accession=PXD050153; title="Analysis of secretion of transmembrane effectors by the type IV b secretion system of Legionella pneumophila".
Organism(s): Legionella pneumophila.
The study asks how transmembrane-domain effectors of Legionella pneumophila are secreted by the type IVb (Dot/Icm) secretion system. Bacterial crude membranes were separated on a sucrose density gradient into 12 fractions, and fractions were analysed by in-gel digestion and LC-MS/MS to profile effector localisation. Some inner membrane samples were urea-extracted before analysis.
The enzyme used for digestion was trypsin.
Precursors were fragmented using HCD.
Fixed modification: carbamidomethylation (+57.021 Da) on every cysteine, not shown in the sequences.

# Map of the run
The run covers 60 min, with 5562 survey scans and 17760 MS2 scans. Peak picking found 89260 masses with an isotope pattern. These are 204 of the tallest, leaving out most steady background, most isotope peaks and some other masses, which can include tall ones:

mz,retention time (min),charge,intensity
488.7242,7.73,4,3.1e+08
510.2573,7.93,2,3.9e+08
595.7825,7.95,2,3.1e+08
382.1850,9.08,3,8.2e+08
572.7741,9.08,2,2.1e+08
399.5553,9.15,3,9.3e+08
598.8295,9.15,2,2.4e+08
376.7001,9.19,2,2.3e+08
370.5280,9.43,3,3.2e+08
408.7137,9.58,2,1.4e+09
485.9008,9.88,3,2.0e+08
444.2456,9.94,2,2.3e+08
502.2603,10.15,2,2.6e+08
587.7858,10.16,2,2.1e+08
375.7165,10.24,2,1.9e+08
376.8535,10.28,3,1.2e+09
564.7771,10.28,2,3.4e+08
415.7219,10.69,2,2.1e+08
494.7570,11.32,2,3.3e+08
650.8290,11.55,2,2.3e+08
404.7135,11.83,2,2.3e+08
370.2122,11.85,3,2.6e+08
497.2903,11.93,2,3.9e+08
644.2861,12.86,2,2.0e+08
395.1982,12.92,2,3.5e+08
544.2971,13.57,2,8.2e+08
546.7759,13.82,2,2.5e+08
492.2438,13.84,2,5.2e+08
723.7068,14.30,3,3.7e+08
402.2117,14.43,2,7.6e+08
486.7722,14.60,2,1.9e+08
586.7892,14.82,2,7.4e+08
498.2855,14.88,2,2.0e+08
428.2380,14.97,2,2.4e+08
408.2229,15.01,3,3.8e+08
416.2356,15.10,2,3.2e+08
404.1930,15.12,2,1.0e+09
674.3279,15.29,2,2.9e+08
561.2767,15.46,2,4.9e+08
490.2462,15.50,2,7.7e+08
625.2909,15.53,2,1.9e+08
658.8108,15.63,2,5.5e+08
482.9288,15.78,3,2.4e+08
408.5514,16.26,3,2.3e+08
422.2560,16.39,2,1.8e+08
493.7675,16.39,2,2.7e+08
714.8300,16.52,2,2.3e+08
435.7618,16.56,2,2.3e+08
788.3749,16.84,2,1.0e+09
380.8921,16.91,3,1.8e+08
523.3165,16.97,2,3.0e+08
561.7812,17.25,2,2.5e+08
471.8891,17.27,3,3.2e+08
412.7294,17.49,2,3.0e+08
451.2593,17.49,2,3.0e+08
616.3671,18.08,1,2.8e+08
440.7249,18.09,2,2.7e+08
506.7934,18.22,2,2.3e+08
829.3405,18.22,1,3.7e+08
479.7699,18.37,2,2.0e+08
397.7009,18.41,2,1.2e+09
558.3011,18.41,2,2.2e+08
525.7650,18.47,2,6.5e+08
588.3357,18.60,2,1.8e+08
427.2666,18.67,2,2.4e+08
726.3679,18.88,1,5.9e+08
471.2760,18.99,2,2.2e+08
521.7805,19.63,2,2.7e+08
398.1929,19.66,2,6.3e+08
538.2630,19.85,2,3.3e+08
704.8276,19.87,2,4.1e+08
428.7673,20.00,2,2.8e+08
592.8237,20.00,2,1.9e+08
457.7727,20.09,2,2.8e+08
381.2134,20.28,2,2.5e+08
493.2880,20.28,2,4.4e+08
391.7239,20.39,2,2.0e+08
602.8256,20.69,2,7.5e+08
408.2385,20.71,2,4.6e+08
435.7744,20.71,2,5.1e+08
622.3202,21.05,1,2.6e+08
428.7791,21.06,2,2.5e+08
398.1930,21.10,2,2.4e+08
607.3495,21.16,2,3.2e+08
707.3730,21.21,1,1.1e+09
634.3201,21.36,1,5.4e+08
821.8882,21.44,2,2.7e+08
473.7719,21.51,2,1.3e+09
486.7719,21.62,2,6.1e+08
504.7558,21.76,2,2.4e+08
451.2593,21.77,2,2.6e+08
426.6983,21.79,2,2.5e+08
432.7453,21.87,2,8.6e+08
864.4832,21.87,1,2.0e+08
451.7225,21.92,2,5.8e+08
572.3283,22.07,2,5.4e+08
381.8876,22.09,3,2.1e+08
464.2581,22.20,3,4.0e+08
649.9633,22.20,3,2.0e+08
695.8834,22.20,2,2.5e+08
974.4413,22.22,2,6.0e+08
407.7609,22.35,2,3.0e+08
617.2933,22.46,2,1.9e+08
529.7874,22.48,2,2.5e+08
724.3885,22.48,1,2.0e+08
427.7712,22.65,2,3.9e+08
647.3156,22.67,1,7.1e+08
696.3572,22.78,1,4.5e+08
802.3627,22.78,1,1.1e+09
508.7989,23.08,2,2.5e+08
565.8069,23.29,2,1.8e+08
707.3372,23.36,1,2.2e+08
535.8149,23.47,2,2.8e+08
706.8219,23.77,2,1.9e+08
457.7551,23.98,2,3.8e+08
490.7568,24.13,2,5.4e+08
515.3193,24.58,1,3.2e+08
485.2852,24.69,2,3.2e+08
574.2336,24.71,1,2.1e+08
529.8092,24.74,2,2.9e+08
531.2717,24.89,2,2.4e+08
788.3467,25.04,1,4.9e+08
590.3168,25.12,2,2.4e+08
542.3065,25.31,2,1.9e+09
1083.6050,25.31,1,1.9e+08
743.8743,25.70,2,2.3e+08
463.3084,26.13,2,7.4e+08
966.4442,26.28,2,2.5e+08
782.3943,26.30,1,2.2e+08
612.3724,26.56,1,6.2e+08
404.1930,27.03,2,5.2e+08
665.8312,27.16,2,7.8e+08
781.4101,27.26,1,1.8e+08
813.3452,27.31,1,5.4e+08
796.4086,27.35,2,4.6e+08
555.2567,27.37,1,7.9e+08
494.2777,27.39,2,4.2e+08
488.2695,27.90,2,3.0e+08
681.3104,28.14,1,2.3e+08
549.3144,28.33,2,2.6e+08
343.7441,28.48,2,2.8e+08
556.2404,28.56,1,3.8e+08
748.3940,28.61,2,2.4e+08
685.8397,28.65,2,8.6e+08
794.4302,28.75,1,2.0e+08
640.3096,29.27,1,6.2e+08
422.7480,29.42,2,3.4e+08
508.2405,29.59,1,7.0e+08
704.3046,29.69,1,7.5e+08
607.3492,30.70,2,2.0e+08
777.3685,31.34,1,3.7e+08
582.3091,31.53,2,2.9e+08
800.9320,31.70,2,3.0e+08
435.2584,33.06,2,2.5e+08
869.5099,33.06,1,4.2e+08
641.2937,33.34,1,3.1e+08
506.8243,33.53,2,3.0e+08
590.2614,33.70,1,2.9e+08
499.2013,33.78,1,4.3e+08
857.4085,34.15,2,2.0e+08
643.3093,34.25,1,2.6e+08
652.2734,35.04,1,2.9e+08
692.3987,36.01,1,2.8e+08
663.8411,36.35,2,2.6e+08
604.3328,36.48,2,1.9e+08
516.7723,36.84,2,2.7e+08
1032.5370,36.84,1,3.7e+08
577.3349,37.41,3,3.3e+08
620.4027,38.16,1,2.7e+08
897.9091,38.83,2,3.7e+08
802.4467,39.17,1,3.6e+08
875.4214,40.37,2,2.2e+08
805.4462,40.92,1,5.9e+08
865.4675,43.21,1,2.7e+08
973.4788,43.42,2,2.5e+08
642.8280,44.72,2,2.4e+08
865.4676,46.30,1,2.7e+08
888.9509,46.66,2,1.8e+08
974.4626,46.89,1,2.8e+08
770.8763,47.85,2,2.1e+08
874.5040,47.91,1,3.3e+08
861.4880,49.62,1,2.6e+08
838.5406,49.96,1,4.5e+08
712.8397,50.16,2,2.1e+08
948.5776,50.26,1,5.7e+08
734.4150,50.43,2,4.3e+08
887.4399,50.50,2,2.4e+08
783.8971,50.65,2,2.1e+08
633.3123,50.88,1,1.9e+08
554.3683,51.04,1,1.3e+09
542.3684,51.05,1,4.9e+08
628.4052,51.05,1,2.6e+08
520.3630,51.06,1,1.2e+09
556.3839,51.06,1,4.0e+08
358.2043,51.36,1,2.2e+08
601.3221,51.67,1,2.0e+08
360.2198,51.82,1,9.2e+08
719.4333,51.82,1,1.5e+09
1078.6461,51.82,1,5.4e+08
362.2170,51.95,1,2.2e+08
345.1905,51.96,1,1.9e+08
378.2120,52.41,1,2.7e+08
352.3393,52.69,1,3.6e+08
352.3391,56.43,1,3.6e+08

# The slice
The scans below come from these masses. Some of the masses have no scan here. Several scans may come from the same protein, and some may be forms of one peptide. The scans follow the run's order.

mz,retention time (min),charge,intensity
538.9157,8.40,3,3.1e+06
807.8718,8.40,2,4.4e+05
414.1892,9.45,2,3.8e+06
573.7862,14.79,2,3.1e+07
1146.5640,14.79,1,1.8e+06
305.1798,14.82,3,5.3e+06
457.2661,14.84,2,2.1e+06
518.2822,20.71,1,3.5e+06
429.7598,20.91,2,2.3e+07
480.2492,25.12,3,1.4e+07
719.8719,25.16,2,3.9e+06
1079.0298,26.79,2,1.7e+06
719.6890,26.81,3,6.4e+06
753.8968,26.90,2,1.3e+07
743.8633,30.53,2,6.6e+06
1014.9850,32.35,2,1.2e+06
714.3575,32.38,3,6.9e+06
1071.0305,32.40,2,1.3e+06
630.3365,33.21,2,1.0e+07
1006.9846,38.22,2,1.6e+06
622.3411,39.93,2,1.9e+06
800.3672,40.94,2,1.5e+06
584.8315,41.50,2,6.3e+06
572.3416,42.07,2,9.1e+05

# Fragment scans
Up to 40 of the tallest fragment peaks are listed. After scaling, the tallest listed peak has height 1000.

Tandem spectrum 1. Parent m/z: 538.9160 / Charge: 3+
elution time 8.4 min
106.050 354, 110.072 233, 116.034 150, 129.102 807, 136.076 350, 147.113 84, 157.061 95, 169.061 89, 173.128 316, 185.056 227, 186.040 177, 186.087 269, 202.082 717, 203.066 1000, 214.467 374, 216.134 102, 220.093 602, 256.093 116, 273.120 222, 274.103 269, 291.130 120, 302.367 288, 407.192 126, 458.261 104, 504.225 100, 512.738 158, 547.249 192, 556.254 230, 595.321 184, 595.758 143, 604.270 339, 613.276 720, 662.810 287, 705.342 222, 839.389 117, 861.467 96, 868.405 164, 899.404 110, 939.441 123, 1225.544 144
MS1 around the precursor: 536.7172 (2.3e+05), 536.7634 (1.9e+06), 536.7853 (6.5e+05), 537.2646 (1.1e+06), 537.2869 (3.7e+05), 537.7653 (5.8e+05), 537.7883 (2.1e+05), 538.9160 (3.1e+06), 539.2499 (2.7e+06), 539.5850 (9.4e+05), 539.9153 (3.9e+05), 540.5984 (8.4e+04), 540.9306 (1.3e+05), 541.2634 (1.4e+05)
Annotated peaks:
y1 +S	106.05
y2 +N	220.09
y3 +A	291.13
b2 +KS	216.13
b4 +EI	458.26
b5 +H	595.32
b7 +DE	839.39
b9++ +AN	512.74
b10++ +S	556.25
b11 +N	1225.54
b11++	613.28
b12++ +V	662.81
y2-H2O	202.08
y2-NH3	203.07
y3-H2O	273.12
y3-NH3	274.10
b9-NH3++	504.23
b10-H2O++	547.25
b11-H2O++	604.27
internal AN	186.09
immonium H	110.07
Suggested sequence: KSEIHDEANSNVANS
Confidence: near certain, 99%

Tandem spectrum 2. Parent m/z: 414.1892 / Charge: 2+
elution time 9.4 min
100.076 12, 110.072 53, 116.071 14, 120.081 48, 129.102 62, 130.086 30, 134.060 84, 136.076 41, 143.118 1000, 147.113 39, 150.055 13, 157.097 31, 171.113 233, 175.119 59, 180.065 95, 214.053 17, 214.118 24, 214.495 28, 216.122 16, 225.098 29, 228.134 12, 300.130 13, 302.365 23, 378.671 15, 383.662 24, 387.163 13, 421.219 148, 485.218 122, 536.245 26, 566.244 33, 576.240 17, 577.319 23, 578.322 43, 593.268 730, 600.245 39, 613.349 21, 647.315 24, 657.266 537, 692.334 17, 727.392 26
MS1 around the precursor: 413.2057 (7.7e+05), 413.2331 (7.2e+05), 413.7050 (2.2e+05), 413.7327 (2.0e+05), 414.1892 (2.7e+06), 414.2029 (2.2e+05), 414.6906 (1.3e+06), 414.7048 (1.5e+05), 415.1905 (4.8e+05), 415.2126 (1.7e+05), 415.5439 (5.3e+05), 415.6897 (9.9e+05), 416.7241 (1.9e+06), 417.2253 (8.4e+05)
Annotated peaks:
y1 +R	175.12
y3 +YM[Oxidation]	485.22
y4 +D	600.25
y5 +G	657.27
y6++ +V	378.67
b2 +AV	171.11
b3 +G	228.13
y3-CH4SO	421.22
y4-CH4SO	536.25
y5-CH4SO	593.27
y6-CH4SO	692.33
a2	143.12
internal VG-CO	129.10
internal VG	157.10
immonium Y	136.08
Suggested sequence: AVGDYM[Oxidation]R
Confidence: near certain, 99%

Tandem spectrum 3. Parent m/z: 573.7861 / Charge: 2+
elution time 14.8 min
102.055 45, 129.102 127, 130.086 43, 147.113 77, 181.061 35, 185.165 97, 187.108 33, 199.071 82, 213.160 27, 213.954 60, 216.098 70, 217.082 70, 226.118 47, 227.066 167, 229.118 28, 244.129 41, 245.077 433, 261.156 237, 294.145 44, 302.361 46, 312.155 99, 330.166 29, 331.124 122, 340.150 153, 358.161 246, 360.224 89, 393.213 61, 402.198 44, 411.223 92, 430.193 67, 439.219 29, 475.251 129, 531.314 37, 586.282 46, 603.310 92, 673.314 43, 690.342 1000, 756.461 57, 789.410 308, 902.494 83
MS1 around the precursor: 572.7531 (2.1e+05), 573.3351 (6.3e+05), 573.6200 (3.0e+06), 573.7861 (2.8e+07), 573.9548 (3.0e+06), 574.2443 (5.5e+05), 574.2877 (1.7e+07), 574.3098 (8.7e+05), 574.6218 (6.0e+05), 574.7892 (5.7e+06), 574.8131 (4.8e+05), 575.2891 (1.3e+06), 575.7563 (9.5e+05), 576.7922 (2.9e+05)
Annotated peaks:
y1 +K	147.11
y2 +N	261.16
y3 +V	360.22
y4 +D	475.25
y5 +Q	603.31
y6 +S	690.34
y7 +V	789.41
y8 +L	902.49
b2 +ED	245.08
b3 +L	358.16
y1-H2O	129.10
y1-NH3	130.09
y2-NH3	244.13
y5-NH3	586.28
y6-NH3	673.31
b2-H2O	227.07
b3-H2O	340.15
b4-H2O	439.22
a1	102.06
a2	217.08
a3	330.17
internal LV-CO	185.17
internal VS	187.11
internal LV	213.16
internal SQ	216.10
internal DL	229.12
internal SQD	331.12
internal VSQD	430.19
Suggested sequence: EDLVSQDVNK
Confidence: near certain, 99%

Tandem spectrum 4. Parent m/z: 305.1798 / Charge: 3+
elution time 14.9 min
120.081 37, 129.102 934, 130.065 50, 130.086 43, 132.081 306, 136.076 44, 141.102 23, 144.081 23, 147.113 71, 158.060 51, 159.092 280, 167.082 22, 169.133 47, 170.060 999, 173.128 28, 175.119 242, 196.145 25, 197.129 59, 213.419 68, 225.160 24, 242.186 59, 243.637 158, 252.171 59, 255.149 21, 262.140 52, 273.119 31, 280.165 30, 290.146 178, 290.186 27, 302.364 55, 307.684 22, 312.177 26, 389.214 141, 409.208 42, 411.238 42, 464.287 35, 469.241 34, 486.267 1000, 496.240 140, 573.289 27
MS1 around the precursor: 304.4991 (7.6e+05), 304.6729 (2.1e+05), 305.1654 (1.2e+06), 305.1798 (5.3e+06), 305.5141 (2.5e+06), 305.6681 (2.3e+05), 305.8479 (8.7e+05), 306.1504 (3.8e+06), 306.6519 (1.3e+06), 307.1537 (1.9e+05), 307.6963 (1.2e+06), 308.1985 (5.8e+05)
Annotated peaks:
y1 +R	175.12
y2 +D	290.15
y3 +V	389.21
y4 +P	486.27
y4++	243.64
y5++ +K	307.68
y2-NH3	273.12
y4-NH3	469.24
b3-NH3	411.24
immonium W	159.09
Suggested sequence: WLKPVDR
Confidence: near certain, 99%

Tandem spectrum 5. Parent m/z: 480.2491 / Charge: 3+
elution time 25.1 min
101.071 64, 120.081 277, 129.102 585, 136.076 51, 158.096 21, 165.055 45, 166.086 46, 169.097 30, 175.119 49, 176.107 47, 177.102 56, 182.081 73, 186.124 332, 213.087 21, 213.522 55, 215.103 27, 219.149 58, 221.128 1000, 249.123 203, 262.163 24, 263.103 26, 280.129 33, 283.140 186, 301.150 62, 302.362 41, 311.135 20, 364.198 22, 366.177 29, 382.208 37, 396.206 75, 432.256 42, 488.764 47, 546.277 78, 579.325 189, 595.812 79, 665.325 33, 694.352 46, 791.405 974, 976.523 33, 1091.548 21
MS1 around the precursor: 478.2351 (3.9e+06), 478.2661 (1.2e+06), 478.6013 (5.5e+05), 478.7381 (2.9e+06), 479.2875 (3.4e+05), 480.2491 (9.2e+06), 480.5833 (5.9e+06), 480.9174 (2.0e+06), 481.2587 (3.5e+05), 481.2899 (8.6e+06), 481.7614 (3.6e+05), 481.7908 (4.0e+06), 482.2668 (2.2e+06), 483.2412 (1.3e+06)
Annotated peaks:
y1 +R	175.12
y4 +SVA	432.26
y5 +F	579.33
y6 +D	694.35
y7 +P	791.41
y7++	396.21
y9 +GK	976.52
y9++	488.76
y10 +D	1091.55
y10++	546.28
y11++ +V	595.81
b2 +TF	249.12
a2	221.13
internal GK	186.12
internal PD	213.09
internal VD	215.10
internal DF	263.10
internal DGK	301.15
immonium F	120.08
Suggested sequence: TFVDGKPDFSVAR
Confidence: near certain, 99%

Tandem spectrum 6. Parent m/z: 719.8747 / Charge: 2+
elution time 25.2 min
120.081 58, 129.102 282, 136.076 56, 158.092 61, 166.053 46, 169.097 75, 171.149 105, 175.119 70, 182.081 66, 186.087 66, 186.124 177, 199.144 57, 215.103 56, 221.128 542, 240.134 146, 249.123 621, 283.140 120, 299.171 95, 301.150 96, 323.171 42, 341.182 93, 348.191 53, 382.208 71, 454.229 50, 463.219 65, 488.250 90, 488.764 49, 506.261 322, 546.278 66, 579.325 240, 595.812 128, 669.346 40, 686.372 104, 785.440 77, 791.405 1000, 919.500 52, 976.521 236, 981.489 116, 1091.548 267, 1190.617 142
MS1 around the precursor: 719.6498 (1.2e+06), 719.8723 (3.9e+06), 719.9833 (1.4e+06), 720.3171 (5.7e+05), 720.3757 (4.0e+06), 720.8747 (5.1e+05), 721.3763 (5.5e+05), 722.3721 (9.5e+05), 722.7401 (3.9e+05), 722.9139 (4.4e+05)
Same neutral mass as scan 5, in a different charge state and at about the same time. Recurring here: that scan's y1, y5, y7, y9, y9++, y10, y10++ and y11++.
Annotated peaks:
y1 +R	175.12
y5	579.33
y7 +PD	791.41
y8 +K	919.50
y9 +G	976.52
y9++	488.76
y10 +D	1091.55
y10++	546.28
y11 +V	1190.62
y11++	595.81
y12++ +F	669.35
b2 +TF	249.12
b3 +V	348.19
b4 +D	463.22
y1-NH3	158.09
a2	221.13
internal GK	186.12
internal VD	215.10
internal DGK	301.15
internal KPD	341.18
internal KPDF	488.25
immonium F	120.08
Suggested sequence: TFVDGKPDFSVAR
Confidence: very likely, 90%

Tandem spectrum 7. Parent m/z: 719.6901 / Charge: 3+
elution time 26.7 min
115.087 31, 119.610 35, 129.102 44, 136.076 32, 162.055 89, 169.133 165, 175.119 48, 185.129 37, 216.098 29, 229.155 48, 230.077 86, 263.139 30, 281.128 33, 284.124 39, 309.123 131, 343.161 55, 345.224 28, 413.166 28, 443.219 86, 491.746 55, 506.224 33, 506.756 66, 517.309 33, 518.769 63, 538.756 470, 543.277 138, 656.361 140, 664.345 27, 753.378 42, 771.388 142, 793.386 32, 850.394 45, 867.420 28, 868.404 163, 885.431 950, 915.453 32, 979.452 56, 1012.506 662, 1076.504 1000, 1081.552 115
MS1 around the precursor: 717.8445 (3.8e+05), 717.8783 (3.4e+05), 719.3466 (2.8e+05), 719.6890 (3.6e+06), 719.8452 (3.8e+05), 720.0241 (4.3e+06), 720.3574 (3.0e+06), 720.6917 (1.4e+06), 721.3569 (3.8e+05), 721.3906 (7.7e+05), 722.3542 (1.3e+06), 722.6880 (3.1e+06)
Annotated peaks:
y1 +R	175.12
y3 +GI	345.22
y5 +TA	517.31
y6 +M[Oxidation]	664.35
y7 +E	793.39
y9 +GE	979.45
y10 +P	1076.50
y10++	538.76
b5	543.28
b6 +L	656.36
b7 +D	771.39
b8 +N	885.43
b8++	443.22
b9++ +P	491.75
b10 +V	1081.55
y9-CH4SO	915.45
y10-CH4SO	1012.51
y10-CH4SO++	506.76
b4-NH3	413.17
b5-H2O++	263.14
b7-H2O	753.38
b8-H2O	867.42
b8-NH3	868.40
internal AL	185.13
internal DN	230.08
internal PGE	284.12
internal LDN	343.16
Suggested sequence: KDDALLDNPVPGEEM[Oxidation]TAGIR
Confidence: near certain, 99%

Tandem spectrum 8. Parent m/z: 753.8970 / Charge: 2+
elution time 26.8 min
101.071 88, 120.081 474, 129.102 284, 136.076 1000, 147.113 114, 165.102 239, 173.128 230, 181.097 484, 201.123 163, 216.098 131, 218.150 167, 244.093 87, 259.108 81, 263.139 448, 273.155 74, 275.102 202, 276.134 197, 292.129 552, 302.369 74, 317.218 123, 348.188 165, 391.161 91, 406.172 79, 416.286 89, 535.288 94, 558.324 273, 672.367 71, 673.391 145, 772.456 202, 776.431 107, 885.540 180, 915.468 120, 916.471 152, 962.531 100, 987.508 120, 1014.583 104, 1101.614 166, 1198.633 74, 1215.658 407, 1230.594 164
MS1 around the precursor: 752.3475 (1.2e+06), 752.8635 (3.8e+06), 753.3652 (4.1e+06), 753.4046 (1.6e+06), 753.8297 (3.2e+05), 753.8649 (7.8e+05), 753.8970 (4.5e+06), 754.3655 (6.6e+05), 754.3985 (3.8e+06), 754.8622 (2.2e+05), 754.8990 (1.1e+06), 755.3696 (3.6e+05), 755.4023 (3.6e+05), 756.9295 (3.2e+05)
Annotated peaks:
y1 +K	147.11
y2 +A	218.15
y3 +V	317.22
y4 +V	416.29
y6 +QE	673.39
y7 +V	772.46
y8 +L	885.54
y9 +E	1014.58
y10 +S	1101.61
y11 +N	1215.66
y12++ +Q	672.37
b2 +YQ	292.13
b3 +N	406.17
y1-H2O	129.10
y2-NH3	201.12
y11-NH3	1198.63
b2-NH3	275.10
immonium Q	101.07
immonium Y	136.08
Suggested sequence: YQNSELVQEVVAK
Confidence: near certain, 99%
Probably mixed in: FQDQAGWNPISNK [z=2] - b2 276.13, y3 348.19, b3 391.16, y5 558.32, y8 915.47

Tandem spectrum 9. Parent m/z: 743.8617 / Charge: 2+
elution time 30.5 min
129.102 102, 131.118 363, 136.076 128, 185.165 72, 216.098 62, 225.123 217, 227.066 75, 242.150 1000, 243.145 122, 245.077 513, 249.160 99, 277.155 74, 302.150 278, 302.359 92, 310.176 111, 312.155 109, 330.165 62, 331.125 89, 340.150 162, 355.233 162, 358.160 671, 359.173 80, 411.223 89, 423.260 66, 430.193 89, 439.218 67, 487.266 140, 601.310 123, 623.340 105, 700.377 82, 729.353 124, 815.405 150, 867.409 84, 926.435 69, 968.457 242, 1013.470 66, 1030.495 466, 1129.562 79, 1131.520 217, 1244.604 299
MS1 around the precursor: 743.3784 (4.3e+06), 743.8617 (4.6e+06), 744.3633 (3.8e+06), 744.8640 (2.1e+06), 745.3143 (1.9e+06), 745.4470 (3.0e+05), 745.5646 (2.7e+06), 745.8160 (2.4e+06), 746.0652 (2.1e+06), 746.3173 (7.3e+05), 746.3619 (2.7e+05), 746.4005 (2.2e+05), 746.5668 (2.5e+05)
Against scan 3, the neutral mass is about 340.15 Da heavier. The peaks in common include scan 3's b2 and b3. Moved by the same mass: that scan's y1 to 487.27 (y4 here), y2 to 601.31 (y5 here), y3 to 700.38 (y6 here), y4 to 815.41 (y7 here), y6 to 1030.50 (y9 here).
Annotated peaks:
y2 +PW	302.15
y3 +G	359.17
y4 +K	487.27
y5 +N	601.31
y6 +V	700.38
y7 +D	815.41
y9 +SQ	1030.50
y10 +V	1129.56
b2 +ED	245.08
b3 +L	358.16
y8-NH3	926.44
y9-NH3	1013.47
b2-H2O	227.07
b3-H2O	340.15
b4-H2O	439.22
a3	330.17
internal SQ	216.10
internal NK	243.15
internal SQD	331.13
internal VSQD	430.19
Suggested sequence: EDLVSQDVNKGPW
Confidence: near certain, 99%

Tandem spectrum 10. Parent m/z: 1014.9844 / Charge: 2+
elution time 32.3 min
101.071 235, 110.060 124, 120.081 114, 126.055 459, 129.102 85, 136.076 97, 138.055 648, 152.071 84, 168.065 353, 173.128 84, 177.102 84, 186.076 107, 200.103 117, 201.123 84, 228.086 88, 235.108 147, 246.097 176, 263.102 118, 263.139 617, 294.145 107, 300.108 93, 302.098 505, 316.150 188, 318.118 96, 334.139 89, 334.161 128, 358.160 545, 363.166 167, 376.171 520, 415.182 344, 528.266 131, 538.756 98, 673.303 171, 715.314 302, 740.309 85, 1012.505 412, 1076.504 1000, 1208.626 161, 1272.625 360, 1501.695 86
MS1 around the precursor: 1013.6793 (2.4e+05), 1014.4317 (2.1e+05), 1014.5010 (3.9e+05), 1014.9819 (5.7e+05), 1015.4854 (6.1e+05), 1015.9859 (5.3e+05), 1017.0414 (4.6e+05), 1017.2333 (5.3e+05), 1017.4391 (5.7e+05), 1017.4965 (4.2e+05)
Relative to scan 7, the neutral mass is about 128.09 Da lighter. Shared peaks include that scan's y10 and y10++. Moved by the same mass: scan 7's b5 to 415.18 (b4 here), b6 to 528.27 (b5 here).
Annotated peaks:
y10	1076.50
y10++	538.76
y12 +PV	1272.63
y14 +DN	1501.70
b3 +DDA	302.10
b4 +L	415.18
b5 +L	528.27
y10-CH4SO	1012.51
y12-CH4SO	1208.63
b7-NH3	740.31
Suggested sequence: DDALLDNPVPGEEM[Oxidation]TAGIR
Confidence: very likely, 90%

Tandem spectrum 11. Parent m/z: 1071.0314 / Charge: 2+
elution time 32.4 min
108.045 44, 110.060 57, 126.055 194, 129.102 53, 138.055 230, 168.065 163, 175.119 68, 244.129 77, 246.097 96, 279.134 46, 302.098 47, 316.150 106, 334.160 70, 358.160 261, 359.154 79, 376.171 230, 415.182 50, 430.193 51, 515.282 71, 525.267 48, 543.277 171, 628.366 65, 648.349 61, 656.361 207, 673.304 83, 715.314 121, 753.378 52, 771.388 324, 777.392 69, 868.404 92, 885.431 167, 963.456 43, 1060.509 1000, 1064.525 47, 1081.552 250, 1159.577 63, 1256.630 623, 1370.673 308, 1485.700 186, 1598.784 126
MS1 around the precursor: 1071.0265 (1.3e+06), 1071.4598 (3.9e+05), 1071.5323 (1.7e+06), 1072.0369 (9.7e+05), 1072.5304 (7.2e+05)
Compared with scan 7, this peptide measures about 16.00 Da lighter. Recurring here: scan 7's b5, b6, b7, b8, b10 and y1. Moved by the same mass: that scan's y6 to 648.35, y7 to 777.39, y9 to 963.46, y10 to 1060.51.
Annotated peaks:
y1 +R	175.12
y6	648.35
y7 +E	777.39
y9 +GE	963.46
y10 +P	1060.51
y11 +V	1159.58
y12 +P	1256.63
y13 +N	1370.67
y14 +D	1485.70
y15 +L	1598.78
b2 +KD	244.13
b3 +D	359.15
b4 +A	430.19
b5 +L	543.28
b6 +L	656.36
b7 +D	771.39
b8 +N	885.43
b10 +PV	1081.55
b5-H2O	525.27
b7-H2O	753.38
b8-NH3	868.40
b10-NH3	1064.53
a5	515.28
a6	628.37
internal DDA	302.10
internal DDAL	415.18
Suggested sequence: KDDALLDNPVPGEEMTAGIR
Confidence: near certain, 99%

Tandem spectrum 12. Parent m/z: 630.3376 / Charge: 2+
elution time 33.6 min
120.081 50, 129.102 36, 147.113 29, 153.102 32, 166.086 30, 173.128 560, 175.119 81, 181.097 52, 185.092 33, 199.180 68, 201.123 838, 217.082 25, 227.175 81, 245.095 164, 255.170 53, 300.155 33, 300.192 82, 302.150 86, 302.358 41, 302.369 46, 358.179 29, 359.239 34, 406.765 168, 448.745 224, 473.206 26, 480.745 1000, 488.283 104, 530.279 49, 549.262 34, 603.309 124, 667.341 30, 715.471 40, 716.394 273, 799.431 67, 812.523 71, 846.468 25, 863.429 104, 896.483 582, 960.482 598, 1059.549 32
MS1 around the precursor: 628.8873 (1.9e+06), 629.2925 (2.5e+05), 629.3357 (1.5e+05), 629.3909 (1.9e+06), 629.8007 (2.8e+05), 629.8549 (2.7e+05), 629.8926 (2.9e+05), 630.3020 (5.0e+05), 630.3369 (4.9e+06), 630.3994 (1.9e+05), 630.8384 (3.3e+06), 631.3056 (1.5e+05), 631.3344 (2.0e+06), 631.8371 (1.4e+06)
Annotated peaks:
y1 +R	175.12
y3 +AI	359.24
y4 +E	488.28
y5 +D	603.31
y6 +I	716.39
y7 +M[Oxidation]	863.43
y8 +P	960.48
y8++	480.75
y9 +V	1059.55
y9++	530.28
b2 +SL	201.12
b3 +V	300.19
y7-CH4SO	799.43
y8-CH4SO	896.48
y8-CH4SO++	448.75
a2	173.13
internal PM[Oxidation]	245.10
internal PM[Oxidation]I	358.18
internal PM[Oxidation]ID	473.21
Suggested sequence: SLVPM[Oxidation]IDEAIR
Confidence: near certain, 99%

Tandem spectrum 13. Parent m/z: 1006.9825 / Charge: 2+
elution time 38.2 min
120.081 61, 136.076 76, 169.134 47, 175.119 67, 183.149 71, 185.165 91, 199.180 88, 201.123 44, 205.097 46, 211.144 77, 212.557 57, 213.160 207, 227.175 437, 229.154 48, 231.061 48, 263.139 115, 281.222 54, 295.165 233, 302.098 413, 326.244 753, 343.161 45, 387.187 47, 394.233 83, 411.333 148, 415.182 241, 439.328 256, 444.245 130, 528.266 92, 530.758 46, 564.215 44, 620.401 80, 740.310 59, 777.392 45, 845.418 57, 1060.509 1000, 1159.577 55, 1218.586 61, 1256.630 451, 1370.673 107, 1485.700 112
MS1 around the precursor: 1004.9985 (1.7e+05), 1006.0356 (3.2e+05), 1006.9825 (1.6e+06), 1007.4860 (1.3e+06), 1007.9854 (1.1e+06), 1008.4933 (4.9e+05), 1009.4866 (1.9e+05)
Compared with scan 10, this peptide measures about 16.00 Da lighter. Recurring here: scan 10's b3, b4 and b5. Shifted by that mass, divided by the ion's charge: scan 10's y10 to 1060.51, y10++ to 530.76, y12 to 1256.63, y14 to 1485.70.
Annotated peaks:
y1 +R	175.12
y7	777.39
y10 +PGE	1060.51
y10++	530.76
y11 +V	1159.58
y12 +P	1256.63
y13 +N	1370.67
y14 +D	1485.70
b2 +DD	231.06
b3 +A	302.10
b4 +L	415.18
b5 +L	528.27
b7-NH3	740.31
a4	387.19
internal LL-CO	199.18
internal LL	227.18
internal LDN	343.16
Suggested sequence: DDALLDNPVPGEEMTAGIR
Confidence: near certain, 99%

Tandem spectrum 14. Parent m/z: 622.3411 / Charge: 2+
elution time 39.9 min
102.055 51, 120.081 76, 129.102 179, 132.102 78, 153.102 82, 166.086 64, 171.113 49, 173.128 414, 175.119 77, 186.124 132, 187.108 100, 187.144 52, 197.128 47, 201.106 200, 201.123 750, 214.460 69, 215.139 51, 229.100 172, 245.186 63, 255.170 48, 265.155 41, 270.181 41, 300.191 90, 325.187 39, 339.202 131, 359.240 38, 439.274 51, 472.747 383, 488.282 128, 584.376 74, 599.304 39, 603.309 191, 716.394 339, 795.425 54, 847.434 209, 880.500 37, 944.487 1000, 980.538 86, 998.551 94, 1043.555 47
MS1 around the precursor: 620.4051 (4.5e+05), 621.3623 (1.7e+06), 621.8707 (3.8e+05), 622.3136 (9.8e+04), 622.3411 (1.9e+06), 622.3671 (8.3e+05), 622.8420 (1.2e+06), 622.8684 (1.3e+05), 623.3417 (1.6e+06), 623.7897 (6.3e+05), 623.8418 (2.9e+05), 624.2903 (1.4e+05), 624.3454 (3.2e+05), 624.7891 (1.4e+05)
Against scan 12, the neutral mass is about 15.99 Da lighter. Shared peaks include scan 12's b2, b3, y1, y3, y4, y5 and y6. Moved by the same mass, divided by the ion's charge: that scan's y7 to 847.43, y8 to 944.49, y8++ to 472.75, y9 to 1043.56.
Annotated peaks:
y1 +R	175.12
y3 +AI	359.24
y4 +E	488.28
y5 +D	603.31
y6 +I	716.39
y7 +M	847.43
y8 +P	944.49
y8++	472.75
y9 +V	1043.56
b2 +SL	201.12
b3 +V	300.19
a2	173.13
internal VP	197.13
internal PM-CO	201.11
internal PM	229.10
immonium E	102.06
Suggested sequence: SLVPMIDEAIR
Confidence: near certain, 99%

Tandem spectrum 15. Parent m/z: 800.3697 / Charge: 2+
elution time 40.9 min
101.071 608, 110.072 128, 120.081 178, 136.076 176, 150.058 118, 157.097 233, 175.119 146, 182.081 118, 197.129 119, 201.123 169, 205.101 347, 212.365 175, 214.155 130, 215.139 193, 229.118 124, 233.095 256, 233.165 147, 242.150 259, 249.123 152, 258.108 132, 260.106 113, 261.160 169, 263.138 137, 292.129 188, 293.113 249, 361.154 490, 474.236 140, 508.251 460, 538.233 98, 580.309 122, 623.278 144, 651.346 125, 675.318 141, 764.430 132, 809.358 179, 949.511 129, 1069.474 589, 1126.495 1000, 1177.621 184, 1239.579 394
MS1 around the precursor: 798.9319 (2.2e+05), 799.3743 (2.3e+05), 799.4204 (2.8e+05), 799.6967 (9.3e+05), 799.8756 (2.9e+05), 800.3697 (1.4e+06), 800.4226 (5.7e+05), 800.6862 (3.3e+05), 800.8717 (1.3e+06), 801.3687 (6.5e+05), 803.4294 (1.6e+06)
Annotated peaks:
y1 +R	175.12
y4 +GFE	508.25
y5 +D	623.28
y6 +W	809.36
y8 +PY	1069.47
y9 +G	1126.50
y10 +L	1239.58
b2 +TM	233.10
b3 +Q	361.15
b4 +L	474.24
y11-H2O++	675.32
a2	205.10
internal QL-CO	214.16
internal QL	242.15
internal MQ	260.11
immonium Q	101.07
immonium F	120.08
immonium Y	136.08
Suggested sequence: TMQLGPYWDGFER
Confidence: near certain, 99%

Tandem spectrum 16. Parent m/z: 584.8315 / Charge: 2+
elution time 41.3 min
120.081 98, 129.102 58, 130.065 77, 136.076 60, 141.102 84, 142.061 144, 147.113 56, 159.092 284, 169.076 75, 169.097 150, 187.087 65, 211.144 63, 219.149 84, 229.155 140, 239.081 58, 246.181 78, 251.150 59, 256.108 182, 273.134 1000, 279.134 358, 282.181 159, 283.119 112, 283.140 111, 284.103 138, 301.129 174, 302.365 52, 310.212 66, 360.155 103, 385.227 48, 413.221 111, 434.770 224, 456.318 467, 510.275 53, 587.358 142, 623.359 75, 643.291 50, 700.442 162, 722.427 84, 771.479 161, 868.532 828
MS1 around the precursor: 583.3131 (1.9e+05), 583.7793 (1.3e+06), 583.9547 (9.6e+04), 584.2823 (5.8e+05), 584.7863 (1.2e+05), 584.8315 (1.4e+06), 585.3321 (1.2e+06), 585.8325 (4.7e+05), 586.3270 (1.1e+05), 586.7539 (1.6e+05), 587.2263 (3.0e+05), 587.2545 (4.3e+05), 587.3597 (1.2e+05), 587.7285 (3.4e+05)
Annotated peaks:
y1 +K	147.11
y2 +V	246.18
y4 +PI	456.32
y5 +M	587.36
y6 +I	700.44
y7 +A	771.48
y8 +P	868.53
y8++	434.77
b2 +NW	301.13
y1-H2O	129.10
y2-NH3	229.16
b2-H2O	283.12
b2-NH3	284.10
a2	273.13
internal PA-CO	141.10
internal PA	169.10
internal PI	211.14
internal PAI	282.18
internal PIV	310.21
internal PAIM	413.22
internal PAIMP	510.28
internal PAIMPI	623.36
immonium W	159.09
Suggested sequence: NWPAIMPIVK
Confidence: near certain, 99%

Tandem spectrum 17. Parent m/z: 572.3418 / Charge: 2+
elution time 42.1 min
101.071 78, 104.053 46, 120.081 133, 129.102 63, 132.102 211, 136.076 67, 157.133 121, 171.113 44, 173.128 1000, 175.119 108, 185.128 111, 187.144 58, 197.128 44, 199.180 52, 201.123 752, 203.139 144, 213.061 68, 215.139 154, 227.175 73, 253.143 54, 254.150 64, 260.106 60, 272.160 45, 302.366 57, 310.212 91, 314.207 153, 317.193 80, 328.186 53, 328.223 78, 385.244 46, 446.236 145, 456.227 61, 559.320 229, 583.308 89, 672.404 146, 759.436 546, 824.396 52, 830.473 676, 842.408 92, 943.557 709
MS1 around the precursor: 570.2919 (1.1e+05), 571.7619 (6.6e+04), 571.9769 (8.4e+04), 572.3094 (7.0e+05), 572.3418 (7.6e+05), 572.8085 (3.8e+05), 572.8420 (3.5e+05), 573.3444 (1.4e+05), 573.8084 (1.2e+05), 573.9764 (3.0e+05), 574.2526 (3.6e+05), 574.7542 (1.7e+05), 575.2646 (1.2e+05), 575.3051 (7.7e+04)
Annotated peaks:
y1 +R	175.12
y3 +AA	317.19
y4 +E	446.24
y5 +L	559.32
y6 +L	672.40
y7 +S	759.44
y8 +A	830.47
y9 +I	943.56
b2 +TV	201.12
b3 +I	314.21
b4 +A	385.24
a2	173.13
internal IA-CO	157.13
internal IA	185.13
internal LL-CO	199.18
internal LL	227.18
internal IAS-H2O	254.15
internal IAS	272.16
Suggested sequence: TVIASLLEAAR
Confidence: near certain, 99%

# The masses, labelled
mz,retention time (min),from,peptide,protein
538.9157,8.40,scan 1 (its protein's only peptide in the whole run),KSEIHDEANSNVANS,Multidrug transporter MdfA (A0AAN5PH85) (rests on one peptide)
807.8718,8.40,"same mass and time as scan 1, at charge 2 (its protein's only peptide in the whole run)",KSEIHDEANSNVANS,Multidrug transporter MdfA (A0AAN5PH85) (rests on one peptide)
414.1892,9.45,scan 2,AVGDYM[Oxidation]R,dotM
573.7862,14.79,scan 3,EDLVSQDVNK,dotM
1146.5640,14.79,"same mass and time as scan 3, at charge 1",EDLVSQDVNK,dotM
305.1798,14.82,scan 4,WLKPVDR,dotM
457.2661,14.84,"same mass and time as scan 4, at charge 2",WLKPVDR,dotM
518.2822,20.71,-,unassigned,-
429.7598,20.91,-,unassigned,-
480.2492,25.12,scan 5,TFVDGKPDFSVAR,dotM
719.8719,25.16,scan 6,TFVDGKPDFSVAR,dotM
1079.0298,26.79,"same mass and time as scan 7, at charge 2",KDDALLDNPVPGEEM[Oxidation]TAGIR,dotM
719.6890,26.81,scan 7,KDDALLDNPVPGEEM[Oxidation]TAGIR,dotM
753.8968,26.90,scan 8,YQNSELVQEVVAK,dotM
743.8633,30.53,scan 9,EDLVSQDVNKGPW,dotM
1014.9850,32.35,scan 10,DDALLDNPVPGEEM[Oxidation]TAGIR,dotM
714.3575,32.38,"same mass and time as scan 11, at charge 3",KDDALLDNPVPGEEMTAGIR,dotM
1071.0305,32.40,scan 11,KDDALLDNPVPGEEMTAGIR,dotM
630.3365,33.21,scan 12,SLVPM[Oxidation]IDEAIR,dotM
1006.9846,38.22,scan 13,DDALLDNPVPGEEMTAGIR,dotM
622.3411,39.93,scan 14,SLVPMIDEAIR,dotM
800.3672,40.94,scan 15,TMQLGPYWDGFER,dotM
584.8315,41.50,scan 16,NWPAIMPIVK,dotM
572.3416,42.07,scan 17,TVIASLLEAAR,dotM

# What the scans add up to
- Scans 2, 3, 4, 5, 6, 7, 8, 9, 10, 11, 12, 13, 14, 15, 16 and 17: 12 peptides of Type 4 apparatus protein DotM (dotM, Q5ZYC7). These scans cover residues 92-98, 137-159, 177-196, 205-217, 250-262, 268-280, 286-296, 308-314 and 349-359 of its 380 residues.